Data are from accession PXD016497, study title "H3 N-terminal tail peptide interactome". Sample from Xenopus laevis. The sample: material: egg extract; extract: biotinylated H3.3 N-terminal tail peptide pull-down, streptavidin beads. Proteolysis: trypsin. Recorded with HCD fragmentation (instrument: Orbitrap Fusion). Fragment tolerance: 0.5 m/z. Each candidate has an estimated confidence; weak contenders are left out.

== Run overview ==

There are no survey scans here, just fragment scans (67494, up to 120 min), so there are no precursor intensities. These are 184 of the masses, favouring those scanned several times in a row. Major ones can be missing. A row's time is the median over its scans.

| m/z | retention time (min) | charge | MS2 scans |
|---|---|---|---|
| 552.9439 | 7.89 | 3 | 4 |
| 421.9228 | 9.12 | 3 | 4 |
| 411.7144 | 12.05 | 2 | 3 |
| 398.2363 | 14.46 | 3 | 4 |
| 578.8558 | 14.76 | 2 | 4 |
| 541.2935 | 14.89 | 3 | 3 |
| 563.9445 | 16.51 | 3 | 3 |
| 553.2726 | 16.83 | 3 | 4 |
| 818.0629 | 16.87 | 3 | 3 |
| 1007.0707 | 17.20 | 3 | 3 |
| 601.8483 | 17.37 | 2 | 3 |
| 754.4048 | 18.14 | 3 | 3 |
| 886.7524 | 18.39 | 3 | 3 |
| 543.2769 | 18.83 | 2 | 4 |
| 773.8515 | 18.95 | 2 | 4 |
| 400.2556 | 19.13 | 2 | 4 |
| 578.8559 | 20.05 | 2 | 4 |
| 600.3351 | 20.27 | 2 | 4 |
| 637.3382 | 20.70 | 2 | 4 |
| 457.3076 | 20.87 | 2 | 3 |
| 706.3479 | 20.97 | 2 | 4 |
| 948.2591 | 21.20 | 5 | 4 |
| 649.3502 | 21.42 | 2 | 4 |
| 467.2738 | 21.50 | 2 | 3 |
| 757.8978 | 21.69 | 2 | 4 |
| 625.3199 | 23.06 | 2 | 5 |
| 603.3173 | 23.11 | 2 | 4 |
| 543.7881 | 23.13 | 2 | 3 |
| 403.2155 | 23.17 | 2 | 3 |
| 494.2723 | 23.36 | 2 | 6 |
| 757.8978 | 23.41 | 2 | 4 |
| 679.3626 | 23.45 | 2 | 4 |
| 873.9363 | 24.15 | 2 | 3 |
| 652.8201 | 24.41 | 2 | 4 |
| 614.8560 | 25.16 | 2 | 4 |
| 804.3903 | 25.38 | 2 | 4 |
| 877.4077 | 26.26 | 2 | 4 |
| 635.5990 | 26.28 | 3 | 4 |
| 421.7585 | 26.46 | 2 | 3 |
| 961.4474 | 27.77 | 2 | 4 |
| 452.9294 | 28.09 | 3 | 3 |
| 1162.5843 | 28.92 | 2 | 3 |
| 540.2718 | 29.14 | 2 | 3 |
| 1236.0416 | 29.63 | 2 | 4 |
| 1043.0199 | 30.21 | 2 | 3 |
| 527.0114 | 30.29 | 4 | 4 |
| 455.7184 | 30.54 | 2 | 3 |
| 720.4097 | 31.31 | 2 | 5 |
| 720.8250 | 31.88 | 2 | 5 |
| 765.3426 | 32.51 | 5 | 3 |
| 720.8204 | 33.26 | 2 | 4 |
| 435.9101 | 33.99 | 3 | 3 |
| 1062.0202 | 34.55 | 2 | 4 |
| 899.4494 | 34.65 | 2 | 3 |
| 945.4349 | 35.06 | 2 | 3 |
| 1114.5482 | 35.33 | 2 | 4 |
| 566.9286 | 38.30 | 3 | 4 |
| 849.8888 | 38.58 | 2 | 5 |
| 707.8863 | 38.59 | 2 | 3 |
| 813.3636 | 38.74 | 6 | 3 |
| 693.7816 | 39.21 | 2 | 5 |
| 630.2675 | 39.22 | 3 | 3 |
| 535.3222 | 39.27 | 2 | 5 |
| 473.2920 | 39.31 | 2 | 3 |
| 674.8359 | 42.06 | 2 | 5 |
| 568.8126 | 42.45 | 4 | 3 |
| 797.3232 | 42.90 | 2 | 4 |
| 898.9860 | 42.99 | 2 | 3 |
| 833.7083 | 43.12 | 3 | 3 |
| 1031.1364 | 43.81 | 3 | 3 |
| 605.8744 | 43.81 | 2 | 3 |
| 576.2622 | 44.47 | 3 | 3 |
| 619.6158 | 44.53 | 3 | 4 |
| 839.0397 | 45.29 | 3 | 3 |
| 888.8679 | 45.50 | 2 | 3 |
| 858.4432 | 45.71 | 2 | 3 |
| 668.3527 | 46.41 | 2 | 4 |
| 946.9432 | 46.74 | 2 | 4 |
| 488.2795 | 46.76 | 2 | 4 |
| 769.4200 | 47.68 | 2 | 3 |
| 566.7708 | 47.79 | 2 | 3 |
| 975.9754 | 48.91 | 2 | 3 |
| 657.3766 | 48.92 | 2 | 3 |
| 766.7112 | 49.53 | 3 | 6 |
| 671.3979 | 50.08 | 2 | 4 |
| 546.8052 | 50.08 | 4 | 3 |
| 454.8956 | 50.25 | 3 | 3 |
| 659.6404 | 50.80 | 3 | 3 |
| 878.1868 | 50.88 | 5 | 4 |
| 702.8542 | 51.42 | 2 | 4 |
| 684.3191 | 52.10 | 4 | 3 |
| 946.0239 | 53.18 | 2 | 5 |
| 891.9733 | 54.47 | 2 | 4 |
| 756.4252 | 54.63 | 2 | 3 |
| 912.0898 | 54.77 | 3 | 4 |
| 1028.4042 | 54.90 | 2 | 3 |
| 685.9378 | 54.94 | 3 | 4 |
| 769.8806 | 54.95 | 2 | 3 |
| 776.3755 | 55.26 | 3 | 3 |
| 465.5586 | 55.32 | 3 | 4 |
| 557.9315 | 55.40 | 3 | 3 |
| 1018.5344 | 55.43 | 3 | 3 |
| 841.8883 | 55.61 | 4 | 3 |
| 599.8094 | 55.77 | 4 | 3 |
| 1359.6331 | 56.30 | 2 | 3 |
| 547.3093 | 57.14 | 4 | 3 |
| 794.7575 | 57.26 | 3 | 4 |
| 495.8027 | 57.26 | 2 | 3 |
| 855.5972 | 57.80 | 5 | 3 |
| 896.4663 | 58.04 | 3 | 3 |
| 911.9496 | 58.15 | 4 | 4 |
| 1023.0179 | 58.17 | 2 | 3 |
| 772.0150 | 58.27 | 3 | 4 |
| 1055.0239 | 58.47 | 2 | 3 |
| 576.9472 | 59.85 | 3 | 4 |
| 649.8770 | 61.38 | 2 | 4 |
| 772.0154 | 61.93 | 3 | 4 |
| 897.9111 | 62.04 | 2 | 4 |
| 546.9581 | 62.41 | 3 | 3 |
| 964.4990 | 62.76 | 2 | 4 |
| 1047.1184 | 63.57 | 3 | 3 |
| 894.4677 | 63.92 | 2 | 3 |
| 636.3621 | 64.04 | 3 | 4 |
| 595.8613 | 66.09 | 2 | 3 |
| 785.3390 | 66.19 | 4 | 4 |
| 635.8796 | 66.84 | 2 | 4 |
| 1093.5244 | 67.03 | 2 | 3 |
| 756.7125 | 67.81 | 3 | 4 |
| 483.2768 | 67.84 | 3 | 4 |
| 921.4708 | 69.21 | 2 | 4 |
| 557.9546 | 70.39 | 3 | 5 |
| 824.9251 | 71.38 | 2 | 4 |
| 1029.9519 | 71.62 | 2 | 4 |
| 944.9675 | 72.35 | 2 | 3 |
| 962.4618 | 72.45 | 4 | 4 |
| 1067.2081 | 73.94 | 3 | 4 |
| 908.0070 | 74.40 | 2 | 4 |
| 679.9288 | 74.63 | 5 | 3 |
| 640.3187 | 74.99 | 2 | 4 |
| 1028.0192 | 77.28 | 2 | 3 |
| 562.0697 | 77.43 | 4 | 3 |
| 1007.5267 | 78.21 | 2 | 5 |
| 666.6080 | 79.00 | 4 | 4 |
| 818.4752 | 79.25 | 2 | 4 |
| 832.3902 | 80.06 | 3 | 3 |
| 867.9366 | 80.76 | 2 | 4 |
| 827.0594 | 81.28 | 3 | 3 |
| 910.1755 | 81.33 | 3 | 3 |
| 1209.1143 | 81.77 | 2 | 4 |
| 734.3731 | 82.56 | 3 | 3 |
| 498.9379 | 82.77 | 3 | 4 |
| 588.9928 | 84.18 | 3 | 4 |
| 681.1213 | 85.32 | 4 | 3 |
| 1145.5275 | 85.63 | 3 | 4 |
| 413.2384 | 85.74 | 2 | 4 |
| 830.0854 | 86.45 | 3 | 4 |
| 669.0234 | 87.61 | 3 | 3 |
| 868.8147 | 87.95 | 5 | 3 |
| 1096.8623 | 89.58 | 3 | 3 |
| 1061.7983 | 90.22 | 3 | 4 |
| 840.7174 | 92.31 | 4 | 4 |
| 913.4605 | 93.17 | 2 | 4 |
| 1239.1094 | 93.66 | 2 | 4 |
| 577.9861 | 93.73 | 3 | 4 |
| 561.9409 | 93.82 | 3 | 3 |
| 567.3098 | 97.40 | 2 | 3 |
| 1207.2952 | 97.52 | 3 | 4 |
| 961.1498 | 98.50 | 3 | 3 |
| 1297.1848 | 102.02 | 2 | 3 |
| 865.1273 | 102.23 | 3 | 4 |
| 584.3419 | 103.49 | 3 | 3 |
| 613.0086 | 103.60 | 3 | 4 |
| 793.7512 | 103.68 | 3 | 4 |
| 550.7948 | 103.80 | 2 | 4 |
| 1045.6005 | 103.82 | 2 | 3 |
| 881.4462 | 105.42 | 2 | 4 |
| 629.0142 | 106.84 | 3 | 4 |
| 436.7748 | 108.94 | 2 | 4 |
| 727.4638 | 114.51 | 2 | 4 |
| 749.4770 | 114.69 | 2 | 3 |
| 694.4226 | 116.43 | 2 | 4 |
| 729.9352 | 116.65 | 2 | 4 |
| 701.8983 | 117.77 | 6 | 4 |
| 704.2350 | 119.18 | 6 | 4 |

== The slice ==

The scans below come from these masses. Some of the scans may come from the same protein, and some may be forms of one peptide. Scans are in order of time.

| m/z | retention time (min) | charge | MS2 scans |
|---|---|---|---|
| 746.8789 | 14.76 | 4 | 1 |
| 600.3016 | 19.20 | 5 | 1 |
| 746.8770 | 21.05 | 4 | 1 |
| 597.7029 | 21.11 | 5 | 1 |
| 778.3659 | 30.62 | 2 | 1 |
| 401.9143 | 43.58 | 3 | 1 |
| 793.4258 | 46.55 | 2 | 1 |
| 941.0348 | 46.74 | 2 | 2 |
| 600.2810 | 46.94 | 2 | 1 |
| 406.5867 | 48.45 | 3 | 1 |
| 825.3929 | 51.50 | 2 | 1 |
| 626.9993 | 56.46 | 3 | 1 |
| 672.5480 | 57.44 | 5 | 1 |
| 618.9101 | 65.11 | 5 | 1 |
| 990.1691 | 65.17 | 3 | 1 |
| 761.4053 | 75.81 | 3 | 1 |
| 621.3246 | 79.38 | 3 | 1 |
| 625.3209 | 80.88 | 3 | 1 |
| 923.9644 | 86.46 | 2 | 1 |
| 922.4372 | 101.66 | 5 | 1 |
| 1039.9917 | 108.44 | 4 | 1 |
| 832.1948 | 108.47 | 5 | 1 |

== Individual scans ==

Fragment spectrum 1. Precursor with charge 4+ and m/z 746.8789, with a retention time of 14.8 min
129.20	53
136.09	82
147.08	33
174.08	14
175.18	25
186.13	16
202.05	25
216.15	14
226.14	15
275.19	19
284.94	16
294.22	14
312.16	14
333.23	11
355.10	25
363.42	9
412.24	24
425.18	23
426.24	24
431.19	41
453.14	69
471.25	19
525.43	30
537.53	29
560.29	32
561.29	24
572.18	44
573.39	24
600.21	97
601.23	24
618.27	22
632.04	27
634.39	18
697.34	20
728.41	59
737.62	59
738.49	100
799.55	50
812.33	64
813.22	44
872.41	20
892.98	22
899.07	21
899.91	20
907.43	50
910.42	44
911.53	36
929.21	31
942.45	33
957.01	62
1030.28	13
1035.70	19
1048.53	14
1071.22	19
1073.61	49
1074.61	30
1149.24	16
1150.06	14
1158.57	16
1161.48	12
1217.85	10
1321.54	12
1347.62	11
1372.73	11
Matches:
  NSSYVHGGLDATGKPQEAVYGQAEIHKK (confident)
Ions assigned: {"y1 +K": 147.08, "y2 +K": 275.19, "y3 +H": 412.24, "y4 +I": 525.43, "y6(2+) +AE": 363.42, "y8 +GQ": 910.42, "y9 +Y": 1073.61, "y9(2+)": 537.53, "y12 +EAV": 1372.73, "y14(2+) +PQ": 799.55, "y17(2+) +TGK": 942.45, "y19(2+) +DA": 1035.70, "y22(2+) +GGL": 1149.24, "y23(2+) +H": 1217.85, "y23(3+)": 812.33, "b2 +NS": 202.05, "b10": 1030.28, "y1-H2O": 129.20, "a2": 174.08, "y20(3+) or b7-NH3": 728.41, "immonium Y": 136.09, "y9 isotope": 1074.61}

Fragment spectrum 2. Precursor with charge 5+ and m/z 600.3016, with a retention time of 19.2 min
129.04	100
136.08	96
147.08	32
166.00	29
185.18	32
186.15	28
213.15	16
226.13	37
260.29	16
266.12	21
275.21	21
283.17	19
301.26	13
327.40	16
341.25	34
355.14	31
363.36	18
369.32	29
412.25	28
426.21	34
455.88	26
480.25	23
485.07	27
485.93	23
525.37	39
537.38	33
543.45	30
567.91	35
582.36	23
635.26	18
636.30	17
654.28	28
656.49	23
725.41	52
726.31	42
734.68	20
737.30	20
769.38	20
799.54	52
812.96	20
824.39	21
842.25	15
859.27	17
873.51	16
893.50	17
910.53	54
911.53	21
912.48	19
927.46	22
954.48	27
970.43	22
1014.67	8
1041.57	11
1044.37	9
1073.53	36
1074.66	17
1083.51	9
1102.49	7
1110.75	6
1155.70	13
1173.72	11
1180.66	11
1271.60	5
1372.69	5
Matches:
  NSSYVHGGLDANGKPQEAVYGQAEIHKK (confident)
Ions assigned: {"y1 +K": 147.08, "y2 +K": 275.21, "y3 +H": 412.25, "y4 +I": 525.37, "y5 +E": 654.28, "y6 +A": 725.41, "y6(2+)": 363.36, "y8 +GQ": 910.53, "y8(2+)": 455.88, "y9 +Y": 1073.53, "y9(2+)": 537.38, "y12 +EAV": 1372.69, "y14(2+) +PQ": 799.54, "y22(2+)": 1155.70, "b20(2+)": 1044.37, "y1-H2O": 129.04, "y8-NH3": 893.50, "b11-H2O": 1083.51, "immonium Y": 136.08, "y8 isotope": 911.53, "y9 isotope": 1074.66}

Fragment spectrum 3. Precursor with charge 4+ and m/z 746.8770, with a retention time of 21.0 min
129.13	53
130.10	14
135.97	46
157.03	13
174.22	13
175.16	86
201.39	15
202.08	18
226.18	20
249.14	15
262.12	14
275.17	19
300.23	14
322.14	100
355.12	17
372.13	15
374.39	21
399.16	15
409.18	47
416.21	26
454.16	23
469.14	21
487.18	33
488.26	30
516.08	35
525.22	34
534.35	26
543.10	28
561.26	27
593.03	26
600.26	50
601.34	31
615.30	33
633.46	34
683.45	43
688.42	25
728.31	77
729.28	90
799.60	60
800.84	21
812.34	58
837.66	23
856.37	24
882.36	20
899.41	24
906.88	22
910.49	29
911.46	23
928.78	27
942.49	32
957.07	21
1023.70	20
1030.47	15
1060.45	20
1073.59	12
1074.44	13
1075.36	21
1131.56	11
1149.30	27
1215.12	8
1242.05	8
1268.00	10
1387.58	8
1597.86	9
The same precursor as scan 1, but 6 min later. Recurring here: scan 1's y2, y4, y8, y9, y14(2+), y17(2+), y22(2+) and y23(3+).
Matches:
  NSSYVHGGLDATGKPQEAVYGQAEIHKK (confident)
Ions assigned: {"y2 +KK": 275.17, "y4 +IH": 525.22, "y8": 910.49, "y9 +Y": 1073.59, "y14": 1597.86, "y14(2+)": 799.60, "y17(2+) +TGK": 942.49, "y22(2+)": 1149.30, "y23(3+) +H": 812.34, "y26(3+) +SYV": 928.78, "b2 +NS": 202.08, "b6": 688.42, "b10": 1030.47, "b10(2+)": 516.08, "b14": 1387.58, "b18(2+)": 906.88, "y1-H2O": 129.13, "b5-NH3": 534.35, "a2": 174.22, "b7-NH3 or y20(3+)": 728.31, "immonium Y": 135.97}

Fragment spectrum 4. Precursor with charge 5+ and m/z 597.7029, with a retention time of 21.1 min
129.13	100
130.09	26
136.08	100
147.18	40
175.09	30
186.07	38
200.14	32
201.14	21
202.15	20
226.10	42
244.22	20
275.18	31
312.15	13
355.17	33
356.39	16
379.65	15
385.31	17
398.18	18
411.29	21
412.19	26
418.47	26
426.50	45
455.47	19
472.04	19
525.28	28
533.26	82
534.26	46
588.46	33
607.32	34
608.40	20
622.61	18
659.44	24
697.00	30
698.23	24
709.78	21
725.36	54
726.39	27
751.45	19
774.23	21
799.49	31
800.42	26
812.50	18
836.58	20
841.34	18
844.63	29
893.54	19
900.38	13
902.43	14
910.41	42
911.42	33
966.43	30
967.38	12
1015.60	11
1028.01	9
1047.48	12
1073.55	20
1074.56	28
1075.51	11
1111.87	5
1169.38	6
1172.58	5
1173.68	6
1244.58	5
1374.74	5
Same neutral mass as scan 3, in a different charge state and at about the same time. The peaks in common include scan 3's y2, y4, y8, y9 and y14(2+).
Matches:
  NSSYVHGGLDATGKPQEAVYGQAEIHKK (fairly confident)
Ions assigned: {"y1 +K": 147.18, "y2 +K": 275.18, "y3 +H": 412.19, "y4 +I": 525.28, "y6 +AE": 725.36, "y8 +GQ": 910.41, "y9 +Y": 1073.55, "y10 +V": 1172.58, "y14(2+)": 799.49, "y1-H2O": 129.13, "y14(3+) or b5-H2O": 533.26, "immonium Y": 136.08, "y6 isotope": 726.39}

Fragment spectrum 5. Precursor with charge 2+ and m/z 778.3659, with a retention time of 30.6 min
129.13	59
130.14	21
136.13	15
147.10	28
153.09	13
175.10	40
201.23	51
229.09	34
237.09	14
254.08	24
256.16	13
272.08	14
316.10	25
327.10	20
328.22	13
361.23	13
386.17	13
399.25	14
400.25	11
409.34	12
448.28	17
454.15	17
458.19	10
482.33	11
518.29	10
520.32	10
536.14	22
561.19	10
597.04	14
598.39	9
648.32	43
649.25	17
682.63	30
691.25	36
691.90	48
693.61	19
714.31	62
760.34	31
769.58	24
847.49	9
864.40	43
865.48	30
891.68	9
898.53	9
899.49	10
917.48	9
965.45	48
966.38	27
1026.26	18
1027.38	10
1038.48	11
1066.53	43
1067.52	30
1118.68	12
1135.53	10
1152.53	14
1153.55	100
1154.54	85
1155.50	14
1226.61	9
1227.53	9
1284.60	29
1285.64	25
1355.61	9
Matches:
  SSPMSTTSESLSSVR (confident)
Ions assigned: {"y1 +R": 175.10, "y3 +SV": 361.23, "y4 +S": 448.28, "y5 +L": 561.19, "y6 +S": 648.32, "y8 +SE": 864.40, "y9 +T": 965.45, "y10 +T": 1066.53, "y11 +S": 1153.55, "y12 +M": 1284.60, "y13(2+) +P": 691.25, "b3 +SSP": 272.08, "y2-H2O": 256.16, "y7-NH3": 760.34, "y11-H2O": 1135.53, "b3-H2O": 254.08, "a2": 147.10, "prec-H2O(2+)": 769.58, "y6 isotope": 649.25, "y8 isotope": 865.48, "y9 isotope": 966.38, "y10 isotope": 1067.52, "y11 isotope": 1154.54, "y12 isotope": 1285.64}

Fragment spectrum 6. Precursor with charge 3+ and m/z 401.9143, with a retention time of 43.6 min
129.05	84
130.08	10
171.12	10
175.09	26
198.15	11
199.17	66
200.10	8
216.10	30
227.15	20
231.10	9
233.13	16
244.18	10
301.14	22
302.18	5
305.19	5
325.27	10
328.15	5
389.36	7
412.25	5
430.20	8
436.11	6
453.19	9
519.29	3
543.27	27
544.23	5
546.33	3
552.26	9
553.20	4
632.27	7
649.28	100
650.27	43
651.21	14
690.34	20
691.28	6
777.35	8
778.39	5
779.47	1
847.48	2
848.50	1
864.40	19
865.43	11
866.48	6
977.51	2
Matches:
  ILLSKPVMFR (confident)
Ions assigned: {"y1 +R": 175.09, "y3 +MF": 453.19, "y4 +V": 552.26, "y5 +P": 649.28, "y5(2+)": 325.27, "y6 +K": 777.35, "y6(2+)": 389.36, "y7 +S": 864.40, "y8 +L": 977.51, "b2 +IL": 227.15, "y2-NH3": 305.19, "y3-NH3": 436.11, "y5-NH3": 632.27, "a2": 199.17, "y4 isotope": 553.20, "y5 isotope": 650.27, "y7 isotope": 865.43}

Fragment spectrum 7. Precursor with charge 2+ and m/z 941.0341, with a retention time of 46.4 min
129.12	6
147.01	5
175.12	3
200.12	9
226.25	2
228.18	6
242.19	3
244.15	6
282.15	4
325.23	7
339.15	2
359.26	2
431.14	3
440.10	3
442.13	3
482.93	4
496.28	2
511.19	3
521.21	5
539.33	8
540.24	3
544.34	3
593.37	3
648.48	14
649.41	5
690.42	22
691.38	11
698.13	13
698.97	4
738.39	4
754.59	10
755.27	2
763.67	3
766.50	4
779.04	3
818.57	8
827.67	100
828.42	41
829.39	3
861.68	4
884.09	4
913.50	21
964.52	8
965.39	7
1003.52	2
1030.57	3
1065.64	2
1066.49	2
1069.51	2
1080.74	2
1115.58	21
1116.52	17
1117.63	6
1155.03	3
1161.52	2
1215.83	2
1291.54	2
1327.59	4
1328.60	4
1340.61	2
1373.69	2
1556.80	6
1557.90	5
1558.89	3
Matches:
  NLPPSGTVPASGIPPHVIK (confident)
Ions assigned: {"y1 +K": 147.01, "y3 +VI": 359.26, "y4 +H": 496.28, "y5 +P": 593.37, "y6 +P": 690.42, "y11": 1115.58, "y16": 1556.80, "y16(2+)": 779.04, "y17(2+) +P": 827.67, "y18(2+) +L": 884.09, "b2 +NL": 228.18, "b3 +P": 325.23, "b8": 766.50, "y1-H2O": 129.12, "y2-H2O": 242.19, "b11-H2O": 1003.52, "a2": 200.12, "a8": 738.39, "y6 isotope": 691.38, "y11 isotope": 1116.52, "y16 isotope": 1557.90}

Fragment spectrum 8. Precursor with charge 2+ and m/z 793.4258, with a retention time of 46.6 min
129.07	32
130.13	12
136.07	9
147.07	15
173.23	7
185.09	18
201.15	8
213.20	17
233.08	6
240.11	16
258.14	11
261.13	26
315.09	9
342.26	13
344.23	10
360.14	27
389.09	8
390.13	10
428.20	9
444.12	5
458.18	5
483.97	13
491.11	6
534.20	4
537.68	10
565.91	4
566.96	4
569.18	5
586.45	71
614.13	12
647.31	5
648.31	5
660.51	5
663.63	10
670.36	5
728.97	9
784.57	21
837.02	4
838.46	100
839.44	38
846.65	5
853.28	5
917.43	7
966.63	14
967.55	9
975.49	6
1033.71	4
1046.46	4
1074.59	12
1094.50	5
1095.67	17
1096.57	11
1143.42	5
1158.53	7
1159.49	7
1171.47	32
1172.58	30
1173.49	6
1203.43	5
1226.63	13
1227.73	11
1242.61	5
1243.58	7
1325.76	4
Matches:
  EMVMEKPSPLLVGR (confident)
Ions assigned: {"y8": 838.46, "y9 +K": 966.63, "y9(2+)": 483.97, "y10 +E": 1095.67, "y11 +M": 1226.63, "y11(2+)": 614.13, "y12 +V": 1325.76, "y12(2+)": 663.63, "y13(2+) +M": 728.97, "b2 +EM": 261.13, "b3 +V": 360.14, "b4 +M": 491.11, "b3-H2O": 342.26, "a2": 233.08, "prec-H2O(2+)": 784.57, "y8 isotope": 839.44, "y9 isotope": 967.55, "y10 isotope": 1096.57, "y11 isotope": 1227.73}

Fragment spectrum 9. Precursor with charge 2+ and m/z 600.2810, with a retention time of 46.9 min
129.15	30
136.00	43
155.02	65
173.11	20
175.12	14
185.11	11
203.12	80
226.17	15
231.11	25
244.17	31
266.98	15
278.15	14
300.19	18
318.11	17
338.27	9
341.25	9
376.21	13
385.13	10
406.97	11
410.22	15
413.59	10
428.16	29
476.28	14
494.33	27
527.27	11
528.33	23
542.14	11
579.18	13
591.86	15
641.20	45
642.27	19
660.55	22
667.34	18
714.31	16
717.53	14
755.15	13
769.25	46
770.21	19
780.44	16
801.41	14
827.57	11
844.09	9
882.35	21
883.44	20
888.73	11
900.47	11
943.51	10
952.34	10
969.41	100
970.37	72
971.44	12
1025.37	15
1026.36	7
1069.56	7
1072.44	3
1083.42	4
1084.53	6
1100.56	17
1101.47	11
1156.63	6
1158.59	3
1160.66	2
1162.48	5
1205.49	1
Matches:
  VMSLQFSECR (confident)
Ions assigned: {"y1 +R": 175.12, "y2 +C": 278.15, "y5 +FSE": 641.20, "y6 +Q": 769.25, "y6(2+)": 385.13, "y7 +L": 882.35, "y8 +S": 969.41, "y9 +M": 1100.56, "b2 +VM": 231.11, "b3 +S": 318.11, "b9": 1025.37, "y8-NH3": 952.34, "y9-NH3": 1083.42, "b3-H2O": 300.19, "a2": 203.12, "y5 isotope": 642.27, "y6 isotope": 770.21, "y8 isotope": 970.37, "b9 isotope": 1026.36, "y9 isotope": 1101.47}

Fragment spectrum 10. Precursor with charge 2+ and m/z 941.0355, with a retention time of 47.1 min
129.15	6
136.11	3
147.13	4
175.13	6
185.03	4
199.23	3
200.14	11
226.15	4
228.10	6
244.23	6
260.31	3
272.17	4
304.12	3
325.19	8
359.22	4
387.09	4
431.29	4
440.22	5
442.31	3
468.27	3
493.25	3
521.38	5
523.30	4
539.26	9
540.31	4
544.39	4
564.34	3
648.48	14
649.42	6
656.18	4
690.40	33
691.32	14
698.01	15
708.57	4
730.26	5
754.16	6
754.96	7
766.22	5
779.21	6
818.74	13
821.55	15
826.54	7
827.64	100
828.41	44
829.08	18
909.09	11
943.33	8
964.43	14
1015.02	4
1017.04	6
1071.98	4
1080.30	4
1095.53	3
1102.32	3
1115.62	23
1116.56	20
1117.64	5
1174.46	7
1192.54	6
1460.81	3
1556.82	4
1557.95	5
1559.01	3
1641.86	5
The same precursor as scan 7. Shared peaks include that scan's b8, y1, y3, y6, y11, y16, y16(2+) and y17(2+).
Matches:
  NLPPSGTVPASGIPPHVIK (fairly confident)
Ions assigned: {"y1 +K": 147.13, "y2 +I": 260.31, "y3 +V": 359.22, "y6 +PPH": 690.40, "y11": 1115.62, "y16": 1556.82, "y16(2+)": 779.21, "y17(2+) +P": 827.64, "b2 +NL": 228.10, "b3 +P": 325.19, "b8": 766.22, "y1-H2O": 129.15, "y17-H2O(2+)": 818.74, "b13-NH3": 1174.46, "a2": 200.14, "y6 isotope": 691.32, "y11 isotope": 1116.56, "y16 isotope": 1557.95}

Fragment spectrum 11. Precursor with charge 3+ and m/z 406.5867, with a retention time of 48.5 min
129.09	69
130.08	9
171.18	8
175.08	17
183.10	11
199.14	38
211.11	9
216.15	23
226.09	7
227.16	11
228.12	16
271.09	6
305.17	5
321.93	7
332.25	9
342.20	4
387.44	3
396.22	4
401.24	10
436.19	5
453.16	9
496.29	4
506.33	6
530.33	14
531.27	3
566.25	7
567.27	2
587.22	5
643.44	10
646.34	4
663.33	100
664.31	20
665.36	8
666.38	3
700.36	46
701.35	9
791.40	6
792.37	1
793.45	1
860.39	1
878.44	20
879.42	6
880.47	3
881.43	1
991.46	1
Matches:
  ILLSKPIMFR (confident)
Ions assigned: {"y1 +R": 175.08, "y3 +MF": 453.16, "y4 +I": 566.25, "y5 +P": 663.33, "y5(2+)": 332.25, "y6 +K": 791.40, "y6(2+)": 396.22, "y7 +S": 878.44, "y8 +L": 991.46, "y8(2+)": 496.29, "b2 +IL": 227.16, "y2-NH3": 305.17, "y3-NH3": 436.19, "y5-NH3": 646.34, "a2": 199.14, "y4 isotope": 567.27, "y5 isotope": 664.31, "y6 isotope": 792.37, "y7 isotope": 879.42}

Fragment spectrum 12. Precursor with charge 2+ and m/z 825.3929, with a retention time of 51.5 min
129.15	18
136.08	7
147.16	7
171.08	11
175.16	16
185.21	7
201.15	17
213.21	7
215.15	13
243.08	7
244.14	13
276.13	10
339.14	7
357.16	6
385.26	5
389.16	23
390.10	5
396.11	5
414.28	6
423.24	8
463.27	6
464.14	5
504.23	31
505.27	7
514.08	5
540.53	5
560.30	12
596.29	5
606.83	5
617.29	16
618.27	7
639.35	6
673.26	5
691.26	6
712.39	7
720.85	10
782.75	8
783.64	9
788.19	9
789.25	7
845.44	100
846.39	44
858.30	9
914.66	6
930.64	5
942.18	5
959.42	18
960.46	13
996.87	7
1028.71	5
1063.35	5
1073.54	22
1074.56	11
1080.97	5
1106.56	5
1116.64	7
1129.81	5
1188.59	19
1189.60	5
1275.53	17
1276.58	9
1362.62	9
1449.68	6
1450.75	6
Matches:
  LSSSSDNNPMIDLTR (confident)
Ions assigned: {"y1 +R": 175.16, "y2 +T": 276.13, "y3 +L": 389.16, "y4 +D": 504.23, "y5 +I": 617.29, "y7 +PM": 845.44, "y7(2+)": 423.24, "y8 +N": 959.42, "y9 +N": 1073.54, "y10 +D": 1188.59, "y11 +S": 1275.53, "y12 +S": 1362.62, "y13 +S": 1449.68, "b2 +LS": 201.15, "b7": 691.26, "b4-H2O": 357.16, "b7-H2O": 673.26, "b8-NH3": 788.19, "y3 isotope": 390.10, "y4 isotope": 505.27, "y5 isotope": 618.27, "y7 isotope": 846.39, "y8 isotope": 960.46, "y9 isotope": 1074.56, "y10 isotope": 1189.60, "y11 isotope": 1276.58, "y13 isotope": 1450.75}

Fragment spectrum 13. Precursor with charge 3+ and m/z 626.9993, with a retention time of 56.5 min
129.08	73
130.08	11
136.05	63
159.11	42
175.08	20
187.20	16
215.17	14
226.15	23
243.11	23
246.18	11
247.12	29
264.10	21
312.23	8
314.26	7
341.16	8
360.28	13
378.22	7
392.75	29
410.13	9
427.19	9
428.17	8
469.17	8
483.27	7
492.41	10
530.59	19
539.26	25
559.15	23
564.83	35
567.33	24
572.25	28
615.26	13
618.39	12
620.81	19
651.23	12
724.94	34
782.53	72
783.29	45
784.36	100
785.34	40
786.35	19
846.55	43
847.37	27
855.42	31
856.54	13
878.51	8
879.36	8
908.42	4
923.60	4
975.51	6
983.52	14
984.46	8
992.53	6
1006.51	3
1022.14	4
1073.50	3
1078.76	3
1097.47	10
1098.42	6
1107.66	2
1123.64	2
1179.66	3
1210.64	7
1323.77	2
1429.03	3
Matches:
  QYYTLLNKAPDFLHR (confident)
Ions assigned: {"y1 +R": 175.08, "y2 +H": 312.23, "y4 +FL": 572.25, "y6 +PD": 784.36, "y6(2+)": 392.75, "y7 +A": 855.42, "y8 +K": 983.52, "y8(2+)": 492.41, "y9 +N": 1097.47, "y10 +L": 1210.64, "y11 +L": 1323.77, "b6": 782.53, "y8-H2O(2+)": 483.27, "b5-H2O": 651.23, "b8-H2O": 1006.51, "a2": 264.10, "a3": 427.19, "b9-H2O(2+) or b4-NH3": 539.26, "immonium Y": 136.05, "y6 isotope": 785.34, "y7 isotope": 856.54, "y8 isotope": 984.46, "y9 isotope": 1098.42}

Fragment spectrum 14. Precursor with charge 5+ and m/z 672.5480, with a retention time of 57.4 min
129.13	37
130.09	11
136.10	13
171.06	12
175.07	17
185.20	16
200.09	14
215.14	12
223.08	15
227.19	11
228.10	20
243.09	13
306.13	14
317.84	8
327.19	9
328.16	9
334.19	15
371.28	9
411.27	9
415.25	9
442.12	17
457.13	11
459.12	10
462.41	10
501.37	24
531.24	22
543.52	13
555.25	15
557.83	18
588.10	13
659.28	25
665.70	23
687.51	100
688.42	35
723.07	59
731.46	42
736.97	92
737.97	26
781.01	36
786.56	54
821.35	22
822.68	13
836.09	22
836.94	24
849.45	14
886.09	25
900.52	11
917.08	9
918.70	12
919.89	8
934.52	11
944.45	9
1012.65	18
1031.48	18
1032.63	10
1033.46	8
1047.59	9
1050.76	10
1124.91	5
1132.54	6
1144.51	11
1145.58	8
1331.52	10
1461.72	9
Matches:
  IRHVDAHATLSDGVVVQVMGELSNNGQPMRK (confident)
Ions assigned: {"y4": 531.24, "y5 +Q": 659.28, "y8 +NNG": 944.45, "y9 +S": 1031.48, "y10 +L": 1144.51, "y13 +MGE": 1461.72, "y13(2+)": 731.46, "b7(2+)": 415.25, "b8 +A": 900.52, "b9(2+) +T": 501.37, "b13(2+)": 687.51, "b14(2+) +V": 736.97, "b15(2+) +V": 786.56, "y1-H2O": 129.13, "b16(2+) or y15-H2O(2+)": 836.09, "y9 isotope": 1032.63, "y10 isotope": 1145.58}

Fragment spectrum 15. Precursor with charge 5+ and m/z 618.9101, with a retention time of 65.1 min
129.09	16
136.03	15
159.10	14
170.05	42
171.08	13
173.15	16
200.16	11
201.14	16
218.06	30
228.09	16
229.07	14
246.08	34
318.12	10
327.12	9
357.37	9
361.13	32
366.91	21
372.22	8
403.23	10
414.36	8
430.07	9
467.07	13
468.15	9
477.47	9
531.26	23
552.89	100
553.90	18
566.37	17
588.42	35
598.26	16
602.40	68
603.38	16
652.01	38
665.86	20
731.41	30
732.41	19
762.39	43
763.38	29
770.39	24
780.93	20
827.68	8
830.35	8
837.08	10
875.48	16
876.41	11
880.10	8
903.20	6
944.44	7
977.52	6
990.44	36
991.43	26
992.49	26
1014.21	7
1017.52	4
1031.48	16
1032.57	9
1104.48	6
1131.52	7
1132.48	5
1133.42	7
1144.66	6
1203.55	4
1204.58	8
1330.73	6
Matches:
  HVDAHATLSDGVVVQVMGELSNNGQPMRK with an M+1 precursor (fairly confident)
Ions assigned: {"y3(2+) +MRK": 218.06, "y4 +P": 531.26, "y7 +NGQ": 830.35, "y8 +N": 944.44, "y9 +S": 1031.48, "y10 +L": 1144.66, "y12 +GE": 1330.73, "y12(2+)": 665.86, "y13(2+) +M": 731.41, "y14(2+) +V": 780.93, "b7(2+)": 366.91, "b9(2+) +LS": 467.07, "b11 +DG": 1104.48, "b11(2+)": 552.89, "b12 +V": 1203.55, "b12(2+)": 602.40, "b13(2+) +V": 652.01, "y1-H2O": 129.09, "y9 isotope": 1032.57}

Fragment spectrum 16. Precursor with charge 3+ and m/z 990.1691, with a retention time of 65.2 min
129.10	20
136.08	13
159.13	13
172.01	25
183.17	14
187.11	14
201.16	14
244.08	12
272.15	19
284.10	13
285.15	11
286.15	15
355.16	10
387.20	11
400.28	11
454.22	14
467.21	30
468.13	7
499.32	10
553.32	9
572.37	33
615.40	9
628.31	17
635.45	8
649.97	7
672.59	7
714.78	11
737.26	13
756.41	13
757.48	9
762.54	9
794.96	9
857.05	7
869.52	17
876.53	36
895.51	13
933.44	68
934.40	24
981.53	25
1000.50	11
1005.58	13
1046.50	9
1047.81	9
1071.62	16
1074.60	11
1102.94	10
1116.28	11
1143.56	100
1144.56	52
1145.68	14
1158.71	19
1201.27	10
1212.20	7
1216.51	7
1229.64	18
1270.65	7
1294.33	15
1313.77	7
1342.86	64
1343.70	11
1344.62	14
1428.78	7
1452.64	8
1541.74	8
Matches:
  GNLPGEAVVKEEAMETGIPIPTTDRSEK (fairly confident)
Ions assigned: {"y8": 933.44, "y8(2+)": 467.21, "y9 +I": 1046.50, "y10 +P": 1143.56, "y10(2+)": 572.37, "y12 +GI": 1313.77, "y20(2+)": 1116.28, "y22(2+) +AV": 1201.27, "y24(2+) +GE": 1294.33, "y25(2+) +P": 1342.86, "y25(3+)": 895.51, "b2 +GN": 172.01, "b17(2+)": 857.05, "b25(3+)": 869.52, "y1-H2O": 129.10, "b24-H2O(2+)": 1216.51, "y8 isotope": 934.40, "y10 isotope": 1144.56}

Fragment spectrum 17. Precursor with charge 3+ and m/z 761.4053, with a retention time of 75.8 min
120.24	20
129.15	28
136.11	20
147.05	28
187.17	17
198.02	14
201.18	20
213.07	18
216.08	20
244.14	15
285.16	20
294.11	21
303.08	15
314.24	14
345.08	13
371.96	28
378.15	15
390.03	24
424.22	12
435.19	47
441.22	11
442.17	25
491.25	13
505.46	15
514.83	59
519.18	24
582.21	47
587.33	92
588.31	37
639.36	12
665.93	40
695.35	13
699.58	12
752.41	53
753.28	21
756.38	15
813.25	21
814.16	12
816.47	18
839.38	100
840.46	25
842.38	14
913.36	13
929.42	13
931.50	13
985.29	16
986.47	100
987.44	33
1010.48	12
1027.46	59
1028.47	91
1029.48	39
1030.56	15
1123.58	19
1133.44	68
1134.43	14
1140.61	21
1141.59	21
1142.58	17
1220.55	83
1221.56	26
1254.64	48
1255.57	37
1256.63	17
Matches:
  VSLERLDVDLNPDTQPPVFK (confident)
Ions assigned: {"y1 +K": 147.05, "y2 +F": 294.11, "y5 +PPV": 587.33, "y7 +TQ": 816.47, "y8 +D": 931.50, "y9 +P": 1028.47, "y18(3+)": 699.58, "b2 +VS": 187.17, "b7": 813.25, "b9 +VD": 1027.46, "b10 +L": 1140.61, "b11 +N": 1254.64, "b10-NH3": 1123.58, "b15-H2O(2+)": 839.38, "b9-NH3 or y9-H2O": 1010.48, "y5 isotope": 588.31, "b7 isotope": 814.16, "y9 isotope": 1029.48}

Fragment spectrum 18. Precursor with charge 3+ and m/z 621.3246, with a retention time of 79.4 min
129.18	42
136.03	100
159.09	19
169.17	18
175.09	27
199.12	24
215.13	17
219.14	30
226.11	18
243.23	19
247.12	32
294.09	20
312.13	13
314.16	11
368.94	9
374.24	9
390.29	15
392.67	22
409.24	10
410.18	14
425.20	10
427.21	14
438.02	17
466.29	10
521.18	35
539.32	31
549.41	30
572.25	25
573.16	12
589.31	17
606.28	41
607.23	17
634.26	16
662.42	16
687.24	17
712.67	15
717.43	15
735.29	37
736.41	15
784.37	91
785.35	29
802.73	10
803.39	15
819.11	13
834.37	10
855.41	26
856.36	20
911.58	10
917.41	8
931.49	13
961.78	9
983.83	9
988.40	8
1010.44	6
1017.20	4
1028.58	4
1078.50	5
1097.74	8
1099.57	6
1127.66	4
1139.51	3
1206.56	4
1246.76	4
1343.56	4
Against scan 13, this peptide measures about 17.02 Da lighter. Recurring here: scan 13's y1, y2, y4, y6, y6(2+), y7 and y9.
Matches:
  (-17.03)-QYYTLLNKAPDFLHR (confident)
Ions assigned: {"y1 +R": 175.09, "y2 +H": 312.13, "y3 +L": 425.20, "y4 +F": 572.25, "y5 +D": 687.24, "y6 +P": 784.37, "y6(2+)": 392.67, "y7 +A": 855.41, "y9 +NK": 1097.74, "y9(2+)": 549.41, "y10(2+) +L": 606.28, "y11(2+) +L": 662.42, "b3 +(-17.03)-QYY": 438.02, "b4 +T": 539.32, "b9": 1078.50, "y2-H2O": 294.09, "b4-H2O": 521.18, "b5-H2O": 634.26, "a2": 247.12, "a3": 410.18, "immonium Y": 136.03, "y4 isotope": 573.16, "y6 isotope": 785.35}

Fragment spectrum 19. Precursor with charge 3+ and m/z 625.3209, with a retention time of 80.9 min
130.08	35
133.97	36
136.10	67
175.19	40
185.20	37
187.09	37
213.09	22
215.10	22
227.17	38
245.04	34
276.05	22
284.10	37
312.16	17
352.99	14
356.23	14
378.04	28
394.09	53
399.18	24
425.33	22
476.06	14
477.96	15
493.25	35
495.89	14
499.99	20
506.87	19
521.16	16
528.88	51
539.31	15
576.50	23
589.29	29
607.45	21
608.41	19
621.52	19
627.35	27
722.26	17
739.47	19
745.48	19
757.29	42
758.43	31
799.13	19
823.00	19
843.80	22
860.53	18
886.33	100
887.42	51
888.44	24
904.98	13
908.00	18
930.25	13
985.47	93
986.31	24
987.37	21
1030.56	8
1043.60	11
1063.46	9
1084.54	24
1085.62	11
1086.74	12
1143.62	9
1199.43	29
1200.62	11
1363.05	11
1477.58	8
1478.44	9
Matches:
  LGLLDYDVVEMSNLHR (confident)
Ions assigned: {"y1 +R": 175.19, "y2 +H": 312.16, "y3 +L": 425.33, "y3(2+)": 213.09, "y4 +N": 539.31, "y6 +MS": 757.29, "y7 +E": 886.33, "y8 +V": 985.47, "y8(2+)": 493.25, "y9 +V": 1084.54, "y10 +D": 1199.43, "y12 +DY": 1477.58, "y12(2+)": 739.47, "b3 +LGL": 284.10, "y4-H2O": 521.16, "immonium Y": 136.10, "y7 isotope": 887.42, "y8 isotope": 986.31, "y9 isotope": 1085.62, "y10 isotope": 1200.62}

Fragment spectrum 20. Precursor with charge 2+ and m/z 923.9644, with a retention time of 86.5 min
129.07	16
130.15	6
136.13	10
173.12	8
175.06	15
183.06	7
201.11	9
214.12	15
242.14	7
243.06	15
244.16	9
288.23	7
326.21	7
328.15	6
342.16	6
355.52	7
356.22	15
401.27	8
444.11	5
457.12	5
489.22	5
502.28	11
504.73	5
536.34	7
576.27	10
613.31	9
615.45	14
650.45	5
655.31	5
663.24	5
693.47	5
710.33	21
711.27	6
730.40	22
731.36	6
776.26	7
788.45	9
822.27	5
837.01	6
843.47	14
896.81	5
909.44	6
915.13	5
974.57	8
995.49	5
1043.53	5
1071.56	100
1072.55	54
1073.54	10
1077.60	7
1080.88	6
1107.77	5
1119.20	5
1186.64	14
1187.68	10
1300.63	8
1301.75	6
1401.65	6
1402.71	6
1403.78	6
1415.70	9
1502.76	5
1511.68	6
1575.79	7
Matches:
  LSSGSDNDPMIDLTLIR (confident)
Ions assigned: {"y1 +R": 175.06, "y3 +LI": 401.27, "y4 +T": 502.28, "y5 +L": 615.45, "y6 +D": 730.40, "y7 +I": 843.47, "y8 +M": 974.57, "y9 +P": 1071.56, "y9(2+)": 536.34, "y10 +D": 1186.64, "y11 +N": 1300.63, "y12 +D": 1415.70, "y13 +S": 1502.76, "b2 +LS": 201.11, "b8": 776.26, "b2-H2O": 183.06, "b4-NH3": 328.15, "a2": 173.12, "prec-H2O(2+)": 915.13, "y6 isotope": 731.36, "y9 isotope": 1072.55, "y10 isotope": 1187.68, "y11 isotope": 1301.75}

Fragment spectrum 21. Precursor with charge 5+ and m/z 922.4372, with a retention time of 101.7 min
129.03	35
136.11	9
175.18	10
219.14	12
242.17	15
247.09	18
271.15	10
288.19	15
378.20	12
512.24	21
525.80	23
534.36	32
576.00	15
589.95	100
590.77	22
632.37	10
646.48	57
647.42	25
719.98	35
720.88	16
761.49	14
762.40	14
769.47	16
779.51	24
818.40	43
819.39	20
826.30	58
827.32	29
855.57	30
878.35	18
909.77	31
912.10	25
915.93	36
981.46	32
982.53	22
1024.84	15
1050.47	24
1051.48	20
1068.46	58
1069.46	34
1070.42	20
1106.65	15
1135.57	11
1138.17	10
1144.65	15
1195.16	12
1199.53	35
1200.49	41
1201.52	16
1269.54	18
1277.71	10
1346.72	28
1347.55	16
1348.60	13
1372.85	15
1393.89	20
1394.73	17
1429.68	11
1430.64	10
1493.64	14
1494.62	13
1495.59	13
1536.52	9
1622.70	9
Matches:
  MYRYPDSHQLFVGNLPHDIDESELKEFFMSYGNVMELR with an M+1 precursor (tentative)
  MYRYPDSHQLFVGN(+0.98)LPHDIDESELKEFFMSYGNVMELR (tentative)
A deamidated peptide is hard to tell from a heavier isotope of the unmodified one.
Ions assigned (best match): {"y1 +R": 175.18, "y2 +L": 288.19, "y6": 761.49, "y7 +G": 818.40, "y8 +Y": 981.46, "y9 +S": 1068.46, "y10 +M": 1199.53, "y11 +F": 1346.72, "y12 +F": 1493.64, "y13 +E": 1622.70, "y23(2+)": 1393.89, "b6": 826.30, "b8 +SH": 1050.47, "b8(2+)": 525.80, "b9(2+) +Q": 589.95, "b10(2+) +L": 646.48, "b11(2+) +F": 719.98, "b12(2+) +V": 769.47, "b20(2+)": 1200.49, "b23(2+) +ESE": 1372.85, "y2-NH3": 271.15, "immonium Y": 136.11, "y7 isotope": 819.39, "b6 isotope": 827.32, "y8 isotope": 982.53, "y9 isotope": 1069.46, "y11 isotope": 1347.55, "y12 isotope": 1494.62}

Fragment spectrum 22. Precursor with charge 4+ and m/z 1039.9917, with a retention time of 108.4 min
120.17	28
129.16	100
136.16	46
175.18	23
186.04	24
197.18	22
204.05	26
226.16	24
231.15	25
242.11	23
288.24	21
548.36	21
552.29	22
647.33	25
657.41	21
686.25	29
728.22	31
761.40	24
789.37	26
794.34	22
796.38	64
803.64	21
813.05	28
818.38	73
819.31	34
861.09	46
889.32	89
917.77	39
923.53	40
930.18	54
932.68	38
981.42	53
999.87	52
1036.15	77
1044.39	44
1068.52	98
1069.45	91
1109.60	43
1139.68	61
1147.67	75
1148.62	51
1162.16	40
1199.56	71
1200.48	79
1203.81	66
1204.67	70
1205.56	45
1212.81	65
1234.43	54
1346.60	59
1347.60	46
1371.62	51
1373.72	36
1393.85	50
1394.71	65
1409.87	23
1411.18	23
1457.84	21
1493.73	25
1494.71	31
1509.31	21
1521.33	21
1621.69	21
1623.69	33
Matches:
  YPDSHQLFVGNLPHDIDESELKEFFMSYGNVMELR (confident)
Ions assigned: {"y1 +R": 175.18, "y2 +L": 288.24, "y4 +ME": 548.36, "y5 +V": 647.33, "y6 +N": 761.40, "y7 +G": 818.38, "y8 +Y": 981.42, "y9 +S": 1068.52, "y10 +M": 1199.56, "y11 +F": 1346.60, "y12 +F": 1493.73, "y20(3+)": 813.05, "y23(2+) +PHD": 1393.85, "b6": 728.22, "b12": 1371.62, "b12(2+)": 686.25, "b14(2+) +PH": 803.64, "b15(2+) +D": 861.09, "b20(2+)": 1147.67, "b14-H2O(2+)": 794.34, "b21(2+) or b31(3+)": 1203.81, "immonium F": 120.17, "immonium Y": 136.16, "y7 isotope": 819.31, "y11 isotope": 1347.60}

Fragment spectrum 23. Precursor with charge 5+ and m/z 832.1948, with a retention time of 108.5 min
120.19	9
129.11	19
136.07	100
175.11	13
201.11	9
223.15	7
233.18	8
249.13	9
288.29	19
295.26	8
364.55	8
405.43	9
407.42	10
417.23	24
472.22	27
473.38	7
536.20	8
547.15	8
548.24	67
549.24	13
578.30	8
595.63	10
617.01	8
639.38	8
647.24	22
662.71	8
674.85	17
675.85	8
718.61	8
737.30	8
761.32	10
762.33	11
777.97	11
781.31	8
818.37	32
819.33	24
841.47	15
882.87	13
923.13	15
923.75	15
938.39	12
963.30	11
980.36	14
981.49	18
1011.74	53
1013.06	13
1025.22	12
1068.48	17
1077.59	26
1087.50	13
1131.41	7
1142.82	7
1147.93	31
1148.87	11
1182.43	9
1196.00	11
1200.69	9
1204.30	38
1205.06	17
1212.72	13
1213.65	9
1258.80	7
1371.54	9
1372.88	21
Same neutral mass as scan 22, in a different charge state and at about the same time. Recurring here: scan 22's y1, y2, y4, y5, y6, y7, y8 and y9.
Matches:
  YPDSHQLFVGNLPHDIDESELKEFFMSYGNVMELR (confident)
Ions assigned: {"y1 +R": 175.11, "y2 +L": 288.29, "y3 +E": 417.23, "y4 +M": 548.24, "y5 +V": 647.24, "y6 +N": 761.32, "y7 +G": 818.37, "y8 +Y": 981.49, "y9 +S": 1068.48, "y18(3+)": 737.30, "b6(2+)": 364.55, "b7 +L": 841.47, "b9 +FV": 1087.50, "b12 +GNL": 1371.54, "b20(2+)": 1147.93, "b21(2+) +L": 1204.30, "a2": 233.18, "immonium F": 120.19, "immonium Y": 136.07, "y4 isotope": 549.24}

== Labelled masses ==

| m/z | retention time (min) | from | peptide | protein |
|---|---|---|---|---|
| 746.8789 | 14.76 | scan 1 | NSSYVHGGLDATGKPQEAVYGQAEIHKK | a variant or close relative of g3bp2.L |
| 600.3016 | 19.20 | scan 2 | NSSYVHGGLDANGKPQEAVYGQAEIHKK | g3bp2.L |
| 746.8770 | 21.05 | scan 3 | NSSYVHGGLDATGKPQEAVYGQAEIHKK | a variant or close relative of g3bp2.L |
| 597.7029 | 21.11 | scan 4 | NSSYVHGGLDATGKPQEAVYGQAEIHKK | a variant or close relative of g3bp2.L |
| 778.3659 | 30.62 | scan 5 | SSPMSTTSESLSSVR | trim28.L |
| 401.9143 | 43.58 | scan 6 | ILLSKPVMFR | g3bp2.L |
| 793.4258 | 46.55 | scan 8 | EMVMEKPSPLLVGR | g3bp2.L |
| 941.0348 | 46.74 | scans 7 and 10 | NLPPSGTVPASGIPPHVIK | g3bp2.L |
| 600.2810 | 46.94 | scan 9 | VMSLQFSECR | g3bp2.L |
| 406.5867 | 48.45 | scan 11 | ILLSKPIMFR | a variant or close relative of g3bp2.L |
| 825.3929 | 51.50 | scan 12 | LSSSSDNNPMIDLTR | a variant or close relative of trim28.L |
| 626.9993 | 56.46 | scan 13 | QYYTLLNKAPDFLHR | g3bp2.L |
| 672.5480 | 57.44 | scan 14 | IRHVDAHATLSDGVVVQVMGELSNNGQPMRK | g3bp2.L |
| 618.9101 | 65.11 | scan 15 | HVDAHATLSDGVVVQVMGELSNNGQPMRK with an M+1 precursor | g3bp2.L |
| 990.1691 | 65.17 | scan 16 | GNLPGEAVVKEEAMETGIPIPTTDRSEK | trim28.L |
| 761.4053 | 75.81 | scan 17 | VSLERLDVDLNPDTQPPVFK | trim28.L |
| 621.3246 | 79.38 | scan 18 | (-17.03)-QYYTLLNKAPDFLHR | g3bp2.L |
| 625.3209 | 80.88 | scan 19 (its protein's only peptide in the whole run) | LGLLDYDVVEMSNLHR | mocs3 (rests on one peptide) |
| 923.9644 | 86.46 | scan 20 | LSSGSDNDPMIDLTLIR | trim28.L |
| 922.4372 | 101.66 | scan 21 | MYRYPDSHQLFVGNLPHDIDESELKEFFMSYGNVMELR with an M+1 precursor (uncertain) | g3bp2.L |
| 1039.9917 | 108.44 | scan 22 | YPDSHQLFVGNLPHDIDESELKEFFMSYGNVMELR | g3bp2.L |
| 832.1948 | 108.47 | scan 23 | YPDSHQLFVGNLPHDIDESELKEFFMSYGNVMELR | g3bp2.L |

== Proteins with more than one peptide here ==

- Scans 1, 2, 3, 4, 6, 7, 8, 9, 10, 11, 13, 14, 15, 18, 21, 22 and 23: 12 peptides of G3BP stress granule assembly factor 2 L homeolog isoform X1 (g3bp2.L, A0A8J0UCJ4) or of its close relatives.
- Scans 5, 12, 16, 17 and 20: 5 peptides of Tripartite motif containing 28 L homeolog isoform X1 (trim28.L, A0A1L8FMQ6) or of its close relatives.